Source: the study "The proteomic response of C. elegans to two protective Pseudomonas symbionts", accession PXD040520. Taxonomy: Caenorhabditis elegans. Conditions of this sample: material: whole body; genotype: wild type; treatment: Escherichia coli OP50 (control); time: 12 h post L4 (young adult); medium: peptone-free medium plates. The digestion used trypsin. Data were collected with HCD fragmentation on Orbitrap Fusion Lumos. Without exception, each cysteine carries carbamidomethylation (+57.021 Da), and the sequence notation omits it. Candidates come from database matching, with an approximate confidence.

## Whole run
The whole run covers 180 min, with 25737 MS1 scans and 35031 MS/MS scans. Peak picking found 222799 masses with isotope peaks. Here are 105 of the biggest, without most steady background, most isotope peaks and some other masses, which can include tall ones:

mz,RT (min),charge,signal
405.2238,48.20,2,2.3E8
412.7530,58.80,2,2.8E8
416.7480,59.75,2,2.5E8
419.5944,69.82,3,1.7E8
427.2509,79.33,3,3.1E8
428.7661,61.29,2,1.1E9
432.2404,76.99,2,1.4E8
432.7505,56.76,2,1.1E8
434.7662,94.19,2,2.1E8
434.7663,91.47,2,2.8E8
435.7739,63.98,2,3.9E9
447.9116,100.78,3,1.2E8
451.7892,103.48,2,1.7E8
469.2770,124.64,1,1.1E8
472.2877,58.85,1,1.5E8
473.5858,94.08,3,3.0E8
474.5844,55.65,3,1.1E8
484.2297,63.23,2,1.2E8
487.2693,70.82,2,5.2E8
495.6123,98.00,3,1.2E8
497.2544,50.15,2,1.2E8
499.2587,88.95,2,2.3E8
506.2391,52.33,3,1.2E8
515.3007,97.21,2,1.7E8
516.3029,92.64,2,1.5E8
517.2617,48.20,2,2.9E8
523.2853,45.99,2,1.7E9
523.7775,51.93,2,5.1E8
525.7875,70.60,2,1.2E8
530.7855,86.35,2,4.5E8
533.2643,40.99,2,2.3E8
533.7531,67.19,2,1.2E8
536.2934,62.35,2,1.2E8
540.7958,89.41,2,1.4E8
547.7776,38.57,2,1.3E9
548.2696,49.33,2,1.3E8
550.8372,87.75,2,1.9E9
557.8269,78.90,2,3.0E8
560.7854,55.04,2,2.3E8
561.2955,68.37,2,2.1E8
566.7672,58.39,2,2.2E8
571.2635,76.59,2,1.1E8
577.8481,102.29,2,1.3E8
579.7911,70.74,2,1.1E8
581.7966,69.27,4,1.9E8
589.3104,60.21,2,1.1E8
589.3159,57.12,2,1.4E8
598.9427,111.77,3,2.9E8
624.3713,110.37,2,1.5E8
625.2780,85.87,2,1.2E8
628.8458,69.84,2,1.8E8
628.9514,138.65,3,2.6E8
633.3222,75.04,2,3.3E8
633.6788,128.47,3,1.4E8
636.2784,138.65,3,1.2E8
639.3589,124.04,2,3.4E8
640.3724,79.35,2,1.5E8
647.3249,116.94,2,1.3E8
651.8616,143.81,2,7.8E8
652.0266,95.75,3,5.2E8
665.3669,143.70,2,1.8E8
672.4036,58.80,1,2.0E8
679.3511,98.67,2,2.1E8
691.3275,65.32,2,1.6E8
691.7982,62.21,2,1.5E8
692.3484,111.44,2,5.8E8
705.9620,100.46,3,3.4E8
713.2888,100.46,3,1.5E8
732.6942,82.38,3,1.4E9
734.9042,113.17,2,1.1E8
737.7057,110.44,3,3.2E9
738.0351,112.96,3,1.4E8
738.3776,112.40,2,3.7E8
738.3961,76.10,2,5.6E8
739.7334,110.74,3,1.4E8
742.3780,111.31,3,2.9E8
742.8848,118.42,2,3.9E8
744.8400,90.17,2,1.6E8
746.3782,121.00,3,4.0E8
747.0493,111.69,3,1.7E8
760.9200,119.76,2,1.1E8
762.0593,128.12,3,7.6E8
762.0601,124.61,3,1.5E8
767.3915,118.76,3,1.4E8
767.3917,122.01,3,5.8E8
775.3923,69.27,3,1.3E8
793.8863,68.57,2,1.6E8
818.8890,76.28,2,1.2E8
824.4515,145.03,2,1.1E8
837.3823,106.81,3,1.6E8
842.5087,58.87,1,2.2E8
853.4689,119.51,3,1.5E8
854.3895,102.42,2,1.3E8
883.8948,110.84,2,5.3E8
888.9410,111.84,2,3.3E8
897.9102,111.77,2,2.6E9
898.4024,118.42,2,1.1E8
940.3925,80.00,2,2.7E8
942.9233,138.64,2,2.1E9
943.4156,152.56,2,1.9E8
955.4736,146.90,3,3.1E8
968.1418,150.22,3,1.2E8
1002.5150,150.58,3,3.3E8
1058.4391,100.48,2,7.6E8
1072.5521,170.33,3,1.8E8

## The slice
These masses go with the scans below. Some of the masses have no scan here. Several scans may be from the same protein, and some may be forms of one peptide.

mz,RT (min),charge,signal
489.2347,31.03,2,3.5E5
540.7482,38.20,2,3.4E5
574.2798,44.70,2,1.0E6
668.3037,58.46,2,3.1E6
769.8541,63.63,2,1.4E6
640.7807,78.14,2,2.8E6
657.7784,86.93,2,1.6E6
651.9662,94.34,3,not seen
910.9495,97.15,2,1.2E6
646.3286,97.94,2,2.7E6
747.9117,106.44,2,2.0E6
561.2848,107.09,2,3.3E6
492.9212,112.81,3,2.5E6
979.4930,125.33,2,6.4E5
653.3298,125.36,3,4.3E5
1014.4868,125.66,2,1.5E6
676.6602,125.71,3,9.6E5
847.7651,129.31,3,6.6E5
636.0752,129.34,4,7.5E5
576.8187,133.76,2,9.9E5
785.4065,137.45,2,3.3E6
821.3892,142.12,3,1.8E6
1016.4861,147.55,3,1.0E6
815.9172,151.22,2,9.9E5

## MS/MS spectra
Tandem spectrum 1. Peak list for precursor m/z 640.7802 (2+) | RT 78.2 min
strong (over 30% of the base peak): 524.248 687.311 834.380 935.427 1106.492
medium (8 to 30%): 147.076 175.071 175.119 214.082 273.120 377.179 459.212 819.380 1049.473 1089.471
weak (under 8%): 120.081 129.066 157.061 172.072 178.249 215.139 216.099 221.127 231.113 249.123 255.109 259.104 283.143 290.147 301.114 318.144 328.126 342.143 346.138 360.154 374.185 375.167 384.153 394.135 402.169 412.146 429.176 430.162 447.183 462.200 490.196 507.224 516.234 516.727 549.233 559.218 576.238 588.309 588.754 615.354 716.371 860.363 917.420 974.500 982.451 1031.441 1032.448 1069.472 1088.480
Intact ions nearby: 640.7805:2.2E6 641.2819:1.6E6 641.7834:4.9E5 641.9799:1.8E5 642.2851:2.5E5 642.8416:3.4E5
Rank 1: SSGNTFYFSDR
Estimated confidence: 99%
Next best: none found
From: Protein irg-7 (irg-7, A0A131MBU3)
Peaks accounted for:
175.119: y1
290.147: y2
377.179: y3
524.248: y4
687.311: y5
834.380: y6
935.427: y7
1049.473: y8
1106.492: y9
175.071: b2
346.138: b4
447.183: b5
273.120: y2-17
360.154: y3-17
507.224: y4-17
917.420: y7-18
459.212: y7-18(2+)
1032.448: y8-17
516.234: y8-18(2+)
516.727: y8-17(2+)
1088.480: y9-18
1089.471: y9-17
588.754: y10-17(2+)
157.061: b2-18
214.082: b3-18
328.126: b4-18
429.176: b5-18
430.162: b5-17
576.238: b6-18
147.076: a2
318.144: a4
172.072: int(GN)
216.099: int(NT)
221.127: int(TF-28)
231.113: int(TF-18)
249.123: int(TF)
259.104: int(SGN)
120.081: immonium F

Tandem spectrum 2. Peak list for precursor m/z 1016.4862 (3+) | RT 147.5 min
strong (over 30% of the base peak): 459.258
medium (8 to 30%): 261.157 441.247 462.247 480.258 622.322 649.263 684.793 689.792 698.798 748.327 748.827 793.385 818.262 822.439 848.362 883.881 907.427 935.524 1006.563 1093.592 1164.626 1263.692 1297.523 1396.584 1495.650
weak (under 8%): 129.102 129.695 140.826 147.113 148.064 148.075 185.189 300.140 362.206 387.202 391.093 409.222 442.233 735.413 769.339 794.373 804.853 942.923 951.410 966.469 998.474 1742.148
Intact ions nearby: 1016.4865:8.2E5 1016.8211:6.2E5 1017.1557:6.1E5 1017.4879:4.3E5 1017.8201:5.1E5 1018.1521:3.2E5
Rank 1: AIHSAPSEGGCDDVVMSAVASALSLYPTNK
Estimated confidence: 99%
Next best: none found
From: Protein irg-7 (irg-7, A0A131MBU3)
Peaks accounted for:
147.113: y1
261.157: y2
362.206: y3
459.258: y4
622.322: y5
735.413: y6
822.439: y7
935.524: y8
1006.563: y9
1093.592: y10
1164.626: y11
1263.692: y12
409.222: b4
480.258: b5
793.385: b8
907.427: b10
1297.523: b13
649.263: b13(2+)
1396.584: b14
698.798: b14(2+)
1495.650: b15
748.327: b15(2+)
129.102: y1-18
441.247: y4-18
442.233: y4-17
462.247: b5-18
689.792: b14-18(2+)
804.853: b16-18(2+)
848.362: b17-18(2+)
883.881: b18-18(2+)
391.093: int(CDD)
748.827: b15(2+) 13C

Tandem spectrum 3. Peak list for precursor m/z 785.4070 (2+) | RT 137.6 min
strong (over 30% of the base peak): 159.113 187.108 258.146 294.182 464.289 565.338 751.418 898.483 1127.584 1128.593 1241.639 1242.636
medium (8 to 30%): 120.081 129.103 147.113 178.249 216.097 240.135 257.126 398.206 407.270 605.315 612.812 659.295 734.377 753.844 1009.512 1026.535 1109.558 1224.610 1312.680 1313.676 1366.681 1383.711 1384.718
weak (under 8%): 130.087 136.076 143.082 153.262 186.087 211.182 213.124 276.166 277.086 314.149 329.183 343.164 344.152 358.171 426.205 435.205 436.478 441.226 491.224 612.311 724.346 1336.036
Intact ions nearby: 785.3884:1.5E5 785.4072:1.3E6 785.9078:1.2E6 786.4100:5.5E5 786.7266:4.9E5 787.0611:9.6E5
Rank 1: SVAANTQFWTGLFK
Estimated confidence: 99%
Next best: none found
From: Protein irg-7 (irg-7, A0A131MBU3)
Peaks accounted for:
147.113: y1
294.182: y2
407.270: y3
464.289: y4
565.338: y5
751.418: y6
898.483: y7
1026.535: y8
1127.584: y9
1241.639: y10
1312.680: y11
1383.711: y12
187.108: b2
258.146: b3
329.183: b4
129.103: y1-18
130.087: y1-17
441.226: y7-17(2+)
1009.512: y8-17
1224.610: y10-17
612.311: y10-18(2+)
612.812: y10-17(2+)
1366.681: y12-17
240.135: b3-18
426.205: b5-17
159.113: a2
143.082: int(AA)
186.087: int(AN)
216.097: int(NT)
257.126: int(AAN)
358.171: int(AANT)
435.205: int(FWT)
491.224: int(NTQF)
120.081: immonium F
1128.593: y9 13C
1242.636: y10 13C
1384.718: y12 13C

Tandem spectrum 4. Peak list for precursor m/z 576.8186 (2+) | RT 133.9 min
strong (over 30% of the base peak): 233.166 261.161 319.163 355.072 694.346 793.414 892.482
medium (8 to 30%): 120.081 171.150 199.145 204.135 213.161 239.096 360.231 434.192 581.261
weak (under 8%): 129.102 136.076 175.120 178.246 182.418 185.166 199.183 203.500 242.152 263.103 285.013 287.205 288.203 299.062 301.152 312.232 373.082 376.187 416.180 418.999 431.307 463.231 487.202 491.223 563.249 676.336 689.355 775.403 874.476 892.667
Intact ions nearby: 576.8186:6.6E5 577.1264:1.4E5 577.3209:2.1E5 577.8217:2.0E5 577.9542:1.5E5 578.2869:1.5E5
Rank 1: FIVVLFDN(+0.98)GK
Estimated confidence: 99%
Next best: none found
From: Protein irg-7 (irg-7, A0A131MBU3)
Peaks accounted for:
204.135: y2
319.163: y3
434.192: y4
581.261: y5
694.346: y6
793.414: y7
892.482: y8
261.161: b2
360.231: b3
129.102: y1-18
301.152: y3-18
416.180: y4-18
563.249: y5-18
676.336: y6-18
775.403: y7-18
874.476: y8-18
233.166: a2
171.150: int(VV-28)
185.166: int(IV-28)
199.145: int(VV)
213.161: int(IV)
263.103: int(FD)
312.232: int(IVV)
376.187: int(LFD)
120.081: immonium F

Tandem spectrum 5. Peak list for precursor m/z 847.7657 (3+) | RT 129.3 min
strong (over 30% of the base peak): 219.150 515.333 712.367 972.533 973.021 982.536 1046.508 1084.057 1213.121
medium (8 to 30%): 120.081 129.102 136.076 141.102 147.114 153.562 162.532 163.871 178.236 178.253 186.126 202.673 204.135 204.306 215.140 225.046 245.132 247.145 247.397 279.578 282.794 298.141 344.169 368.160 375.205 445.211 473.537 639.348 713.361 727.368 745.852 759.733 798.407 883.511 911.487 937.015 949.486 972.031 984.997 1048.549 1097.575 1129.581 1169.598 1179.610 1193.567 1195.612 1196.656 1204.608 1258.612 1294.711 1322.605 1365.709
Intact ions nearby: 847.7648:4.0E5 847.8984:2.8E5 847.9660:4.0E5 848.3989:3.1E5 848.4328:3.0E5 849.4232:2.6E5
Rank 1: FVQPTAGFDNVAVFHLAGNPFHR
Estimated confidence: 90%
Next best: none found
From: Protein irg-7 (irg-7, A0A131MBU3)
Peaks accounted for:
727.368: y6
798.407: y7
911.487: y8
1048.549: y9
1195.612: y10
1294.711: y11
1365.709: y12
949.486: y17(2+)
984.997: y18(2+)
1084.057: y20(2+)
247.145: b2
375.205: b3
219.150: a2
120.081: immonium F

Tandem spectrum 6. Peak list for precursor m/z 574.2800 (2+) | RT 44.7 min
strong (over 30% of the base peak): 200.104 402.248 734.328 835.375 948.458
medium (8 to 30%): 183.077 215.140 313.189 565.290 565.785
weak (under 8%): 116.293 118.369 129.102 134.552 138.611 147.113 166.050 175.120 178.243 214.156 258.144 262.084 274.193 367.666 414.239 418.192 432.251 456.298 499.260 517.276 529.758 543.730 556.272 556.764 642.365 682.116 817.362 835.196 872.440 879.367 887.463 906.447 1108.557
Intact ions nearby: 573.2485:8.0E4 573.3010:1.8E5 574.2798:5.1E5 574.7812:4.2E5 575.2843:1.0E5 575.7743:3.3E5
Rank 1: AQITCGN(+0.98)GGIR
Estimated confidence: 99%
Next best: none found
From: Protein irg-7 (irg-7, A0A131MBU3)
Peaks accounted for:
175.120: y1
402.248: y4
517.276: y5
734.328: y7
367.666: y7(2+)
835.375: y8
418.192: y8(2+)
948.458: y9
200.104: b2
313.189: b3
414.239: b4
817.362: y8-18
529.758: y10-18(2+)
183.077: b2-17
215.140: int(IT)
262.084: int(TC)

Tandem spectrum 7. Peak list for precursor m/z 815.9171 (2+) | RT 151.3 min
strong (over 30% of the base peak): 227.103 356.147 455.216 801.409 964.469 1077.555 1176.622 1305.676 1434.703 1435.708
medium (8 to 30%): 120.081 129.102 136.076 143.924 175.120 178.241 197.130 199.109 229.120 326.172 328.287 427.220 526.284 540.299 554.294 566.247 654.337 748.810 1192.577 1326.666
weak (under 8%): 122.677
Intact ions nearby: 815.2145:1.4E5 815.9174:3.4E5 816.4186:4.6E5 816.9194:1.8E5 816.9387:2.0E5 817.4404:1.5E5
Rank 1: VPEEVLYFNFFAR
Estimated confidence: 99%
Next best: none found
From: Protein irg-7 (irg-7, A0A131MBU3)
Peaks accounted for:
175.120: y1
540.299: y4
654.337: y5
801.409: y6
964.469: y7
1077.555: y8
1176.622: y9
1305.676: y10
1434.703: y11
197.130: b2
326.172: b3
455.216: b4
427.220: a4
199.109: int(PE-28)
227.103: int(PE)
229.120: int(EV)
356.147: int(PEE)
120.081: immonium F
136.076: immonium Y
1435.708: y11 13C

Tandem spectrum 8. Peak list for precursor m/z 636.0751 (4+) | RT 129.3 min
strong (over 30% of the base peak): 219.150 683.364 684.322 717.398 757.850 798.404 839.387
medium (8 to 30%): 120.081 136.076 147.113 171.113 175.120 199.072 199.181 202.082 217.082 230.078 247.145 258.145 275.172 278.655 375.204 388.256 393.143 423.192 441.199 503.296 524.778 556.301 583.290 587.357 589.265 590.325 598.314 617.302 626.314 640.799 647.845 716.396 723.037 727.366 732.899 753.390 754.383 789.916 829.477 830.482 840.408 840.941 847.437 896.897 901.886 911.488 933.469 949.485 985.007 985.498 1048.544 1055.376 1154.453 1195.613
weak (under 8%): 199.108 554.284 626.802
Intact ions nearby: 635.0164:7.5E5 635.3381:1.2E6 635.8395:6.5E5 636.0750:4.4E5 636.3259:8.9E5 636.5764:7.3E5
The same neutral mass as scan 5, in a different charge state and at about the same time. Shared peaks include that scan's b3, y6, y7, y8, y9, y10, y17(2+) and y18(2+).
Rank 1: FVQPTAGFDNVAVFHLAGNPFHR
Estimated confidence: 99%
Next best: none found
From: Protein irg-7 (irg-7, A0A131MBU3)
Peaks accounted for:
175.120: y1
556.301: y4
278.655: y4(2+)
727.366: y6
798.404: y7
911.488: y8
1048.544: y9
524.778: y9(2+)
1195.613: y10
598.314: y10(2+)
647.845: y11(2+)
683.364: y12(2+)
732.899: y13(2+)
789.916: y14(2+)
847.437: y15(2+)
949.485: y17(2+)
985.007: y18(2+)
723.037: y20(3+)
247.145: b2
375.204: b3
219.150: a2
589.265: int(PTAGFD)
120.081: immonium F

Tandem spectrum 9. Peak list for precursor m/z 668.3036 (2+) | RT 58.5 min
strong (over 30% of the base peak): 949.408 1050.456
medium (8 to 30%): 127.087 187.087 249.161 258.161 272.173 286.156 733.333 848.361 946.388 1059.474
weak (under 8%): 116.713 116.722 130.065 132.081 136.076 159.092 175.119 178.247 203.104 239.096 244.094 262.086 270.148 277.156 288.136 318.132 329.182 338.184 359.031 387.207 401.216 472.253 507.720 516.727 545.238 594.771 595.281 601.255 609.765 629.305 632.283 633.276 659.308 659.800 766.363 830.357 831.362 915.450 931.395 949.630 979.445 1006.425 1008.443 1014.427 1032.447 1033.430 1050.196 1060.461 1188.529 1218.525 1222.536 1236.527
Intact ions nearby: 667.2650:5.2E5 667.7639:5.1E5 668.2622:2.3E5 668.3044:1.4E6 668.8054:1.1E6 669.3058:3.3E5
Rank 1: VWTTDTCAEPR
Estimated confidence: 99%
Next best: none found
From: Protein irg-7 (irg-7, A0A131MBU3)
Peaks accounted for:
175.119: y1
272.173: y2
401.216: y3
472.253: y4
632.283: y5
733.333: y6
848.361: y7
949.408: y8
1050.456: y9
1236.527: y10
286.156: b2
387.207: b3
830.357: y7-18
931.395: y8-18
1032.447: y9-18
1033.430: y9-17
516.727: y9-18(2+)
1218.525: y10-18
609.765: y10-18(2+)
258.161: a2
203.104: int(TT)
262.086: int(TC)
288.136: int(WT)
318.132: int(TTD)
159.092: immonium W

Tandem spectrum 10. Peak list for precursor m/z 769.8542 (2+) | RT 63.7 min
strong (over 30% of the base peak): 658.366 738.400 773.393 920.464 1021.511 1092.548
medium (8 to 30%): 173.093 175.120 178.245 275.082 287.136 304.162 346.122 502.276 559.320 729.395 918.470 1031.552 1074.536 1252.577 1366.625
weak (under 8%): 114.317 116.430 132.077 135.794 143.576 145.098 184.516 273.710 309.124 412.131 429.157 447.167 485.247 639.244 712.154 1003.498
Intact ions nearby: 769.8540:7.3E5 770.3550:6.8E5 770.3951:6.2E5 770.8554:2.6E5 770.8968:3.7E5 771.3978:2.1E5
Rank 1: TANCATFDGVNNVR
Estimated confidence: 99%
Next best: none found
From: Protein irg-7 (irg-7, A0A131MBU3)
Peaks accounted for:
175.120: y1
502.276: y4
658.366: y6
773.393: y7
920.464: y8
1021.511: y9
1092.548: y10
1252.577: y11
1366.625: y12
173.093: b2
287.136: b3
447.167: b4
485.247: y4-17
1003.498: y9-18
1074.536: y10-18
429.157: b4-18
145.098: a2
275.082: int(NC)
346.122: int(ANC)

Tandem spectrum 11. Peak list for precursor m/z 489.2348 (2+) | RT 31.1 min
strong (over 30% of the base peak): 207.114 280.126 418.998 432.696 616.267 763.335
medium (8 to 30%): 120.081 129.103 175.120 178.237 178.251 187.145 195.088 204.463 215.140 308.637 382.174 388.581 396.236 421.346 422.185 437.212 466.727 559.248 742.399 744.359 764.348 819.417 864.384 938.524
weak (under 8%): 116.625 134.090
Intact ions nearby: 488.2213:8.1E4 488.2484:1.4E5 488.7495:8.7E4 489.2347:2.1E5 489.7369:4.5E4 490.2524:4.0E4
Rank 1: LTFGHCSR
Estimated confidence: 99%
Next best: none found
From: Protein irg-7 (irg-7, A0A131MBU3)
Peaks accounted for:
175.120: y1
422.185: y3
559.248: y4
280.126: y4(2+)
616.267: y5
308.637: y5(2+)
763.335: y6
382.174: y6(2+)
864.384: y7
432.696: y7(2+)
215.140: b2
187.145: a2
195.088: int(GH)
120.081: immonium F

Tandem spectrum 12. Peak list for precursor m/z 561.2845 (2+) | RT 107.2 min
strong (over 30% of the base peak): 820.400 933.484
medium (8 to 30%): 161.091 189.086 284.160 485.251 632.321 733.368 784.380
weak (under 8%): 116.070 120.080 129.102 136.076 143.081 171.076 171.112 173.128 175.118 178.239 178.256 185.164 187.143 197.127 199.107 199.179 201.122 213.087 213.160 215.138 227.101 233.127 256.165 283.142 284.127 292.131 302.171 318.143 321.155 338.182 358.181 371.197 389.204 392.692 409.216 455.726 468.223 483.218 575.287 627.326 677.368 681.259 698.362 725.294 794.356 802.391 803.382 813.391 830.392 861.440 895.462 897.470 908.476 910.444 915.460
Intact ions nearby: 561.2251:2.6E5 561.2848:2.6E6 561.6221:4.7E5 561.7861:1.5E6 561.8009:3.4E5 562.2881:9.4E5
Rank 1: STISTFFYR
Estimated confidence: 99%
Next best: none found
From: Protein irg-7 (irg-7, A0A131MBU3)
Peaks accounted for:
175.118: y1
338.182: y2
485.251: y3
632.321: y4
733.368: y5
820.400: y6
933.484: y7
189.086: b2
302.171: b3
389.204: b4
321.155: y2-17
468.223: y3-17
358.181: y5-18(2+)
802.391: y6-18
171.076: b2-18
284.160: b3-18
371.197: b4-18
161.091: a2
173.128: int(IS-28)
187.143: int(TI-28)
197.127: int(TI-18)
201.122: int(IS)
215.138: int(TI)
120.080: immonium F
136.076: immonium Y

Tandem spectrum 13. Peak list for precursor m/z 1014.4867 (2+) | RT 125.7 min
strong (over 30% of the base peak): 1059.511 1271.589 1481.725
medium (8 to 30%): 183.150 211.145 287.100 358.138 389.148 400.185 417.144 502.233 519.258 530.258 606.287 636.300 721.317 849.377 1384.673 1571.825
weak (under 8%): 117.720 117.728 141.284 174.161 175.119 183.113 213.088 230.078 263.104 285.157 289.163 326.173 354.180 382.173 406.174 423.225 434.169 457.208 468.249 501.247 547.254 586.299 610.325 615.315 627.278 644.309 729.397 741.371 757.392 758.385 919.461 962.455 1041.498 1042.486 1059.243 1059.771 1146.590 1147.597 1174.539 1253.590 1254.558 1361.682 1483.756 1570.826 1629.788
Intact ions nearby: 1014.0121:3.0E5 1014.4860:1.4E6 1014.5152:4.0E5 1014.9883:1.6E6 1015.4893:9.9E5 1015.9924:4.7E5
Rank 1: IGNDFPLPDPIQDSTENR
Estimated confidence: 99%
Next best: none found
From: Protein irg-7 (irg-7, A0A131MBU3)
Peaks accounted for:
175.119: y1
289.163: y2
519.258: y4
606.287: y5
721.317: y6
849.377: y7
962.455: y8
1059.511: y9
530.258: y9(2+)
1174.539: y10
1271.589: y11
636.300: y11(2+)
1384.673: y12
1481.725: y13
741.371: y13(2+)
285.157: b3
400.185: b4
547.254: b5
644.309: b6
757.392: b7
501.247: y4-18
502.233: y4-17
1041.498: y9-18
1042.486: y9-17
1253.590: y11-18
1254.558: y11-17
382.173: b4-18
627.278: b6-17
729.397: a7
183.150: int(PL-28)
211.145: int(PL)
213.088: int(PD)
230.078: int(ND)
263.104: int(DF)
287.100: int(GND)
326.173: int(LPD)
423.225: int(PLPD)
434.169: int(GNDF)

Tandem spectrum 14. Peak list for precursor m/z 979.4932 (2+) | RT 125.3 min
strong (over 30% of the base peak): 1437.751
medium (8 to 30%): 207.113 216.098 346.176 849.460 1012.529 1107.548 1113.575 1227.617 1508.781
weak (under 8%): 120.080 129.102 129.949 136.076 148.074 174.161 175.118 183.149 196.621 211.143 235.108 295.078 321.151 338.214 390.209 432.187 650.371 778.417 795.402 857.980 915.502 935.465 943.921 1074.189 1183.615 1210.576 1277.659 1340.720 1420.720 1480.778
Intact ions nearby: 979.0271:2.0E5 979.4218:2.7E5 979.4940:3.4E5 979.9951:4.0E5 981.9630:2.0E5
Rank 1: SFSQAPLNTYAQFINTR
Estimated confidence: 99%
Next best: none found
From: Tetraspanin (tsp-8, Q19983)
Peaks accounted for:
175.118: y1
390.209: y3
650.371: y5
778.417: y6
849.460: y7
1012.529: y8
1113.575: y9
1227.617: y10
1340.720: y11
1437.751: y12
1508.781: y13
235.108: b2
1210.576: y10-17
1420.720: y12-17
432.187: b4-18
207.113: a2
183.149: int(PL-28)
211.143: int(PL)
216.098: int(SQ)
120.080: immonium F
136.076: immonium Y

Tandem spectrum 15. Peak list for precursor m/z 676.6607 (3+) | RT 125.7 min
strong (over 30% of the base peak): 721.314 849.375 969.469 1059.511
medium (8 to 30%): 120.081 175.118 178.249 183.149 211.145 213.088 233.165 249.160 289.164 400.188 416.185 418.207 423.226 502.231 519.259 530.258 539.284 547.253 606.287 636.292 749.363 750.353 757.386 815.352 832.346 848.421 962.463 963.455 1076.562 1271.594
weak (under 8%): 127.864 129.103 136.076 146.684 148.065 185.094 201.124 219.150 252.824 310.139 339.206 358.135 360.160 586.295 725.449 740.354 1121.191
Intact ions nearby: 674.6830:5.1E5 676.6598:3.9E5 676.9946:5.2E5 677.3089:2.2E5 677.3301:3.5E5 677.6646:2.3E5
Same neutral mass as scan 13, at another charge and at about the same time. Shared peaks include scan 13's y5, y6, y7, y8, y9, y9(2+), y11 and y11(2+).
Rank 1: IGNDFPLPDPIQDSTENR
Estimated confidence: 99%
Next best: none found
From: Protein irg-7 (irg-7, A0A131MBU3)
Peaks accounted for:
175.118: y1
289.164: y2
418.207: y3
519.259: y4
606.287: y5
721.314: y6
849.375: y7
962.463: y8
1059.511: y9
530.258: y9(2+)
1271.594: y11
636.292: y11(2+)
400.188: b4
547.253: b5
757.386: b7
969.469: b9
502.231: y4-17
832.346: y7-17
416.185: y7-18(2+)
740.354: b7-17
183.149: int(PL-28)
185.094: int(PD-28)
211.145: int(PL)
213.088: int(PD)
310.139: int(PDP)
339.206: int(PIQ)
360.160: int(DFP)
423.226: int(PLPD)
120.081: immonium F

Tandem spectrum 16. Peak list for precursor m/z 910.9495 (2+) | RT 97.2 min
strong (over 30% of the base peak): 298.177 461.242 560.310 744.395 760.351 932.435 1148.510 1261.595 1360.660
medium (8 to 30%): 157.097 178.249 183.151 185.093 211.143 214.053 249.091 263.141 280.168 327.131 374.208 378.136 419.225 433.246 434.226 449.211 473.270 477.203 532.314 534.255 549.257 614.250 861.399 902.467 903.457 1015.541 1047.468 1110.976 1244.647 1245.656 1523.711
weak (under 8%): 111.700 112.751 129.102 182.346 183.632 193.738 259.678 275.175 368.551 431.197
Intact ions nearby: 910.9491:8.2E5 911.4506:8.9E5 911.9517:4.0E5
Rank 1: SPIYVITDATPNDSAEK
Estimated confidence: 99%
Next best: none found
From: Protein irg-7 (irg-7, A0A131MBU3)
Peaks accounted for:
434.226: y4
549.257: y5
760.351: y7
861.399: y8
932.435: y9
1047.468: y10
1148.510: y11
1261.595: y12
1360.660: y13
185.093: b2
298.177: b3
461.242: b4
560.310: b5
129.102: y1-18
280.168: b3-18
157.097: a2
433.246: a4
532.314: a5
183.151: int(PI-28)
211.143: int(PI)
263.141: int(YV)
327.131: int(PND)
374.208: int(PIY)

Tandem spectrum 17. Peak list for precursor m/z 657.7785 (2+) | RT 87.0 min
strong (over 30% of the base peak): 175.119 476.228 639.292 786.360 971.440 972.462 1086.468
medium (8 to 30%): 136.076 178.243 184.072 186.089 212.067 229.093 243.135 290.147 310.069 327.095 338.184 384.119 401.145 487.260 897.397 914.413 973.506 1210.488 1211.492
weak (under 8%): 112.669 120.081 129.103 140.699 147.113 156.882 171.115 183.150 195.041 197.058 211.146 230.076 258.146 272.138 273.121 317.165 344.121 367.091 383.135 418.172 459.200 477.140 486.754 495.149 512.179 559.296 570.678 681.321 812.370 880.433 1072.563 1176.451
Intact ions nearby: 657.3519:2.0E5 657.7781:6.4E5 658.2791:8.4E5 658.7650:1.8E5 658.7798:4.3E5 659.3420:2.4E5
Rank 1: NNDGQFYWDR
Estimated confidence: 99%
Next best: none found
From: Protein irg-7 (irg-7, A0A131MBU3)
Peaks accounted for:
175.119: y1
290.147: y2
476.228: y3
639.292: y4
786.360: y5
914.413: y6
971.440: y7
1086.468: y8
229.093: b2
344.121: b3
401.145: b4
272.138: y2-18
273.121: y2-17
459.200: y3-17
897.397: y6-17
212.067: b2-17
327.095: b3-17
383.135: b4-18
384.119: b4-17
512.179: b5-17
186.089: int(GQ)
230.076: int(ND)
120.081: immonium F
136.076: immonium Y

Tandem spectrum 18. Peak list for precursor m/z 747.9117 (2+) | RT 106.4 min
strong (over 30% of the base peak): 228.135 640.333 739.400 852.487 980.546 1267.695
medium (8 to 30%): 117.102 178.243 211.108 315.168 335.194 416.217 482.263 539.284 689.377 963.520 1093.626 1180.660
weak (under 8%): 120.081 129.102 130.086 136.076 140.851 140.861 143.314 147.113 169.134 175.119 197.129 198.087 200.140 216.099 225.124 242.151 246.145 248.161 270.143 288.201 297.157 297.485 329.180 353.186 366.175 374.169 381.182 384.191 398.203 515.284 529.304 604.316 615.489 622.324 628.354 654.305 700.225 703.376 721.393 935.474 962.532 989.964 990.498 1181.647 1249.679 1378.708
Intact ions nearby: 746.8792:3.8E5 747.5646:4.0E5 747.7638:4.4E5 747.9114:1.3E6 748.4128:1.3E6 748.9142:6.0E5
Rank 1: VQSSLQIVTGFSTK
Estimated confidence: 99%
Next best: none found
From: Protein irg-7 (irg-7, A0A131MBU3)
Peaks accounted for:
147.113: y1
248.161: y2
335.194: y3
482.263: y4
539.284: y5
640.333: y6
739.400: y7
852.487: y8
980.546: y9
1093.626: y10
1180.660: y11
1267.695: y12
228.135: b2
315.168: b3
515.284: b5
129.102: y1-18
130.086: y1-17
622.324: y6-18
721.393: y7-18
962.532: y9-18
963.520: y9-17
1249.679: y12-18
689.377: y13-18(2+)
211.108: b2-17
297.157: b3-18
384.191: b4-18
200.140: a2
198.087: int(QS-18)
216.099: int(QS)
242.151: int(LQ)
329.180: int(SLQ)
416.217: int(QSSL)
120.081: immonium F

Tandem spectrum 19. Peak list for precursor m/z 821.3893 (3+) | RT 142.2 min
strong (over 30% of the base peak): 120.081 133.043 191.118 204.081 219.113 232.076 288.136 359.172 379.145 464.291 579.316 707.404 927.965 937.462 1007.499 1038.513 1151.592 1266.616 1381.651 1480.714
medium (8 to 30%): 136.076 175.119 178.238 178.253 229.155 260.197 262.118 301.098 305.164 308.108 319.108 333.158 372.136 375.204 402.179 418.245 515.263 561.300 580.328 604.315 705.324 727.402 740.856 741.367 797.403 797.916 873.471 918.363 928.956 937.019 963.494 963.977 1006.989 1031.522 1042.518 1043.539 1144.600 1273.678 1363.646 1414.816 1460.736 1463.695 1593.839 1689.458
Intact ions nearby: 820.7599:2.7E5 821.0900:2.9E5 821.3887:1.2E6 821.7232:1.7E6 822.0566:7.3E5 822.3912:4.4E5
Rank 1: AFCASAGGFLVDDLTDDKN(+0.98)GFLK
Estimated confidence: 99%
Next best: none found
From: Protein irg-7 (irg-7, A0A131MBU3)
Peaks accounted for:
260.197: y2
464.291: y4
579.316: y5
707.404: y6
937.462: y8
1038.513: y9
1151.592: y10
1266.616: y11
1381.651: y12
1480.714: y13
740.856: y13(2+)
797.403: y14(2+)
927.965: y17(2+)
963.494: y18(2+)
1006.989: y19(2+)
1042.518: y20(2+)
219.113: b2
379.145: b3
1363.646: y12-18
1463.695: y13-17
191.118: a2
204.081: int(CA-28)
232.076: int(CA)
262.118: int(GGF)
301.098: int(CAS-18)
308.108: int(FC)
319.108: int(CAS)
333.158: int(AGGF)
375.204: int(GGFL)
120.081: immonium F
133.043: immonium C(cam)
1007.499: y19(2+) 13C

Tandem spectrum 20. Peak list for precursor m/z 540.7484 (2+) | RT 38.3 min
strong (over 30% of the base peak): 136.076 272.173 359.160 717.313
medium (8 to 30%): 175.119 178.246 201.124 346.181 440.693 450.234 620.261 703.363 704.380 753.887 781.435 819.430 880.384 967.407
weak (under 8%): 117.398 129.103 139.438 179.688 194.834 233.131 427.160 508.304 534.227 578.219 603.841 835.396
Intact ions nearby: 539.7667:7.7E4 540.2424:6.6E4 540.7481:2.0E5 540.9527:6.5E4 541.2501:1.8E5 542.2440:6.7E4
Rank 1: LSYPNNCGR
Estimated confidence: 99%
Next best: none found
From: Tetraspanin (tsp-8, Q19983)
Peaks accounted for:
175.119: y1
620.261: y5
717.313: y6
359.160: y6(2+)
880.384: y7
440.693: y7(2+)
967.407: y8
201.124: b2
346.181: b3-18
136.076: immonium Y

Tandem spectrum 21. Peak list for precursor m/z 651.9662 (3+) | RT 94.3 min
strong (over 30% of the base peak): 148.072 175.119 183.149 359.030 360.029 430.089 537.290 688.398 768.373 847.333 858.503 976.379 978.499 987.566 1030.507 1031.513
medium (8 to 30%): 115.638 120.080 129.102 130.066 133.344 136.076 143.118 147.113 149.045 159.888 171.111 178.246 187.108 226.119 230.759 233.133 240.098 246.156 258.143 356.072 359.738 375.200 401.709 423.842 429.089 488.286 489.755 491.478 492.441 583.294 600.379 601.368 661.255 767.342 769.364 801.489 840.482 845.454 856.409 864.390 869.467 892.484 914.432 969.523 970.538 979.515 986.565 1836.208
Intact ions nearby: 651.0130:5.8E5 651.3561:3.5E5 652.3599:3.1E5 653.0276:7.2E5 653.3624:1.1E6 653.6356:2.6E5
Rank 1: KACDEGWEPIGQYCIK
Estimated confidence: 90%
Next best: none found
From: Protein irg-7 (irg-7, A0A131MBU3)
Peaks accounted for:
147.113: y1
583.294: y4
768.373: y6
978.499: y8
489.755: y8(2+)
661.255: b6
847.333: b7
976.379: b8
129.102: y1-18
136.076: immonium Y

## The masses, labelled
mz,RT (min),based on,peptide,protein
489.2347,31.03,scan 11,LTFGHCSR,irg-7
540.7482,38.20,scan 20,LSYPNNCGR,tsp-8
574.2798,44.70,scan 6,AQITCGN(+0.98)GGIR,irg-7
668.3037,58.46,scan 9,VWTTDTCAEPR,irg-7
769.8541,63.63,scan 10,TANCATFDGVNNVR,irg-7
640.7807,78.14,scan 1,SSGNTFYFSDR,irg-7
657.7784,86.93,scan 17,NNDGQFYWDR,irg-7
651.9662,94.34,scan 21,KACDEGWEPIGQYCIK,irg-7
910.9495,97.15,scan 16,SPIYVITDATPNDSAEK,irg-7
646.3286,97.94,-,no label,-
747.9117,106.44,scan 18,VQSSLQIVTGFSTK,irg-7
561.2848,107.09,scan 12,STISTFFYR,irg-7
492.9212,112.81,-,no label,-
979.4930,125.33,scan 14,SFSQAPLNTYAQFINTR,tsp-8
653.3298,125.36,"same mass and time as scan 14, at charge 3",SFSQAPLNTYAQFINTR,tsp-8
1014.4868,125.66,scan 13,IGNDFPLPDPIQDSTENR,irg-7
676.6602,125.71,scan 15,IGNDFPLPDPIQDSTENR,irg-7
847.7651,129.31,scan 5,FVQPTAGFDNVAVFHLAGNPFHR,irg-7
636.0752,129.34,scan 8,FVQPTAGFDNVAVFHLAGNPFHR,irg-7
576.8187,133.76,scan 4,FIVVLFDN(+0.98)GK,irg-7
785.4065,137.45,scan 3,SVAANTQFWTGLFK,irg-7
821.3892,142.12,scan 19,AFCASAGGFLVDDLTDDKN(+0.98)GFLK,irg-7
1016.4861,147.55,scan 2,AIHSAPSEGGCDDVVMSAVASALSLYPTNK,irg-7
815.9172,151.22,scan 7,VPEEVLYFNFFAR,irg-7

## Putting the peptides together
- Scans 1, 2, 3, 4, 5, 6, 7, 8, 9, 10, 11, 12, 13, 15, 16, 17, 18, 19 and 21: 17 peptides of Protein irg-7 (irg-7, A0A131MBU3). These scans cover residues 462-471, 491-537, 583-602, 804-816, 1179-1194, 1210-1256, 1298-1308, 1358-1389, 1469-1487, 1691-1704 and 1865-1887 of its 2217 residues.
- Scans 14 and 20: 2 peptides of Tetraspanin (tsp-8, Q19983). These scans cover residues 210-235 of its 282 residues.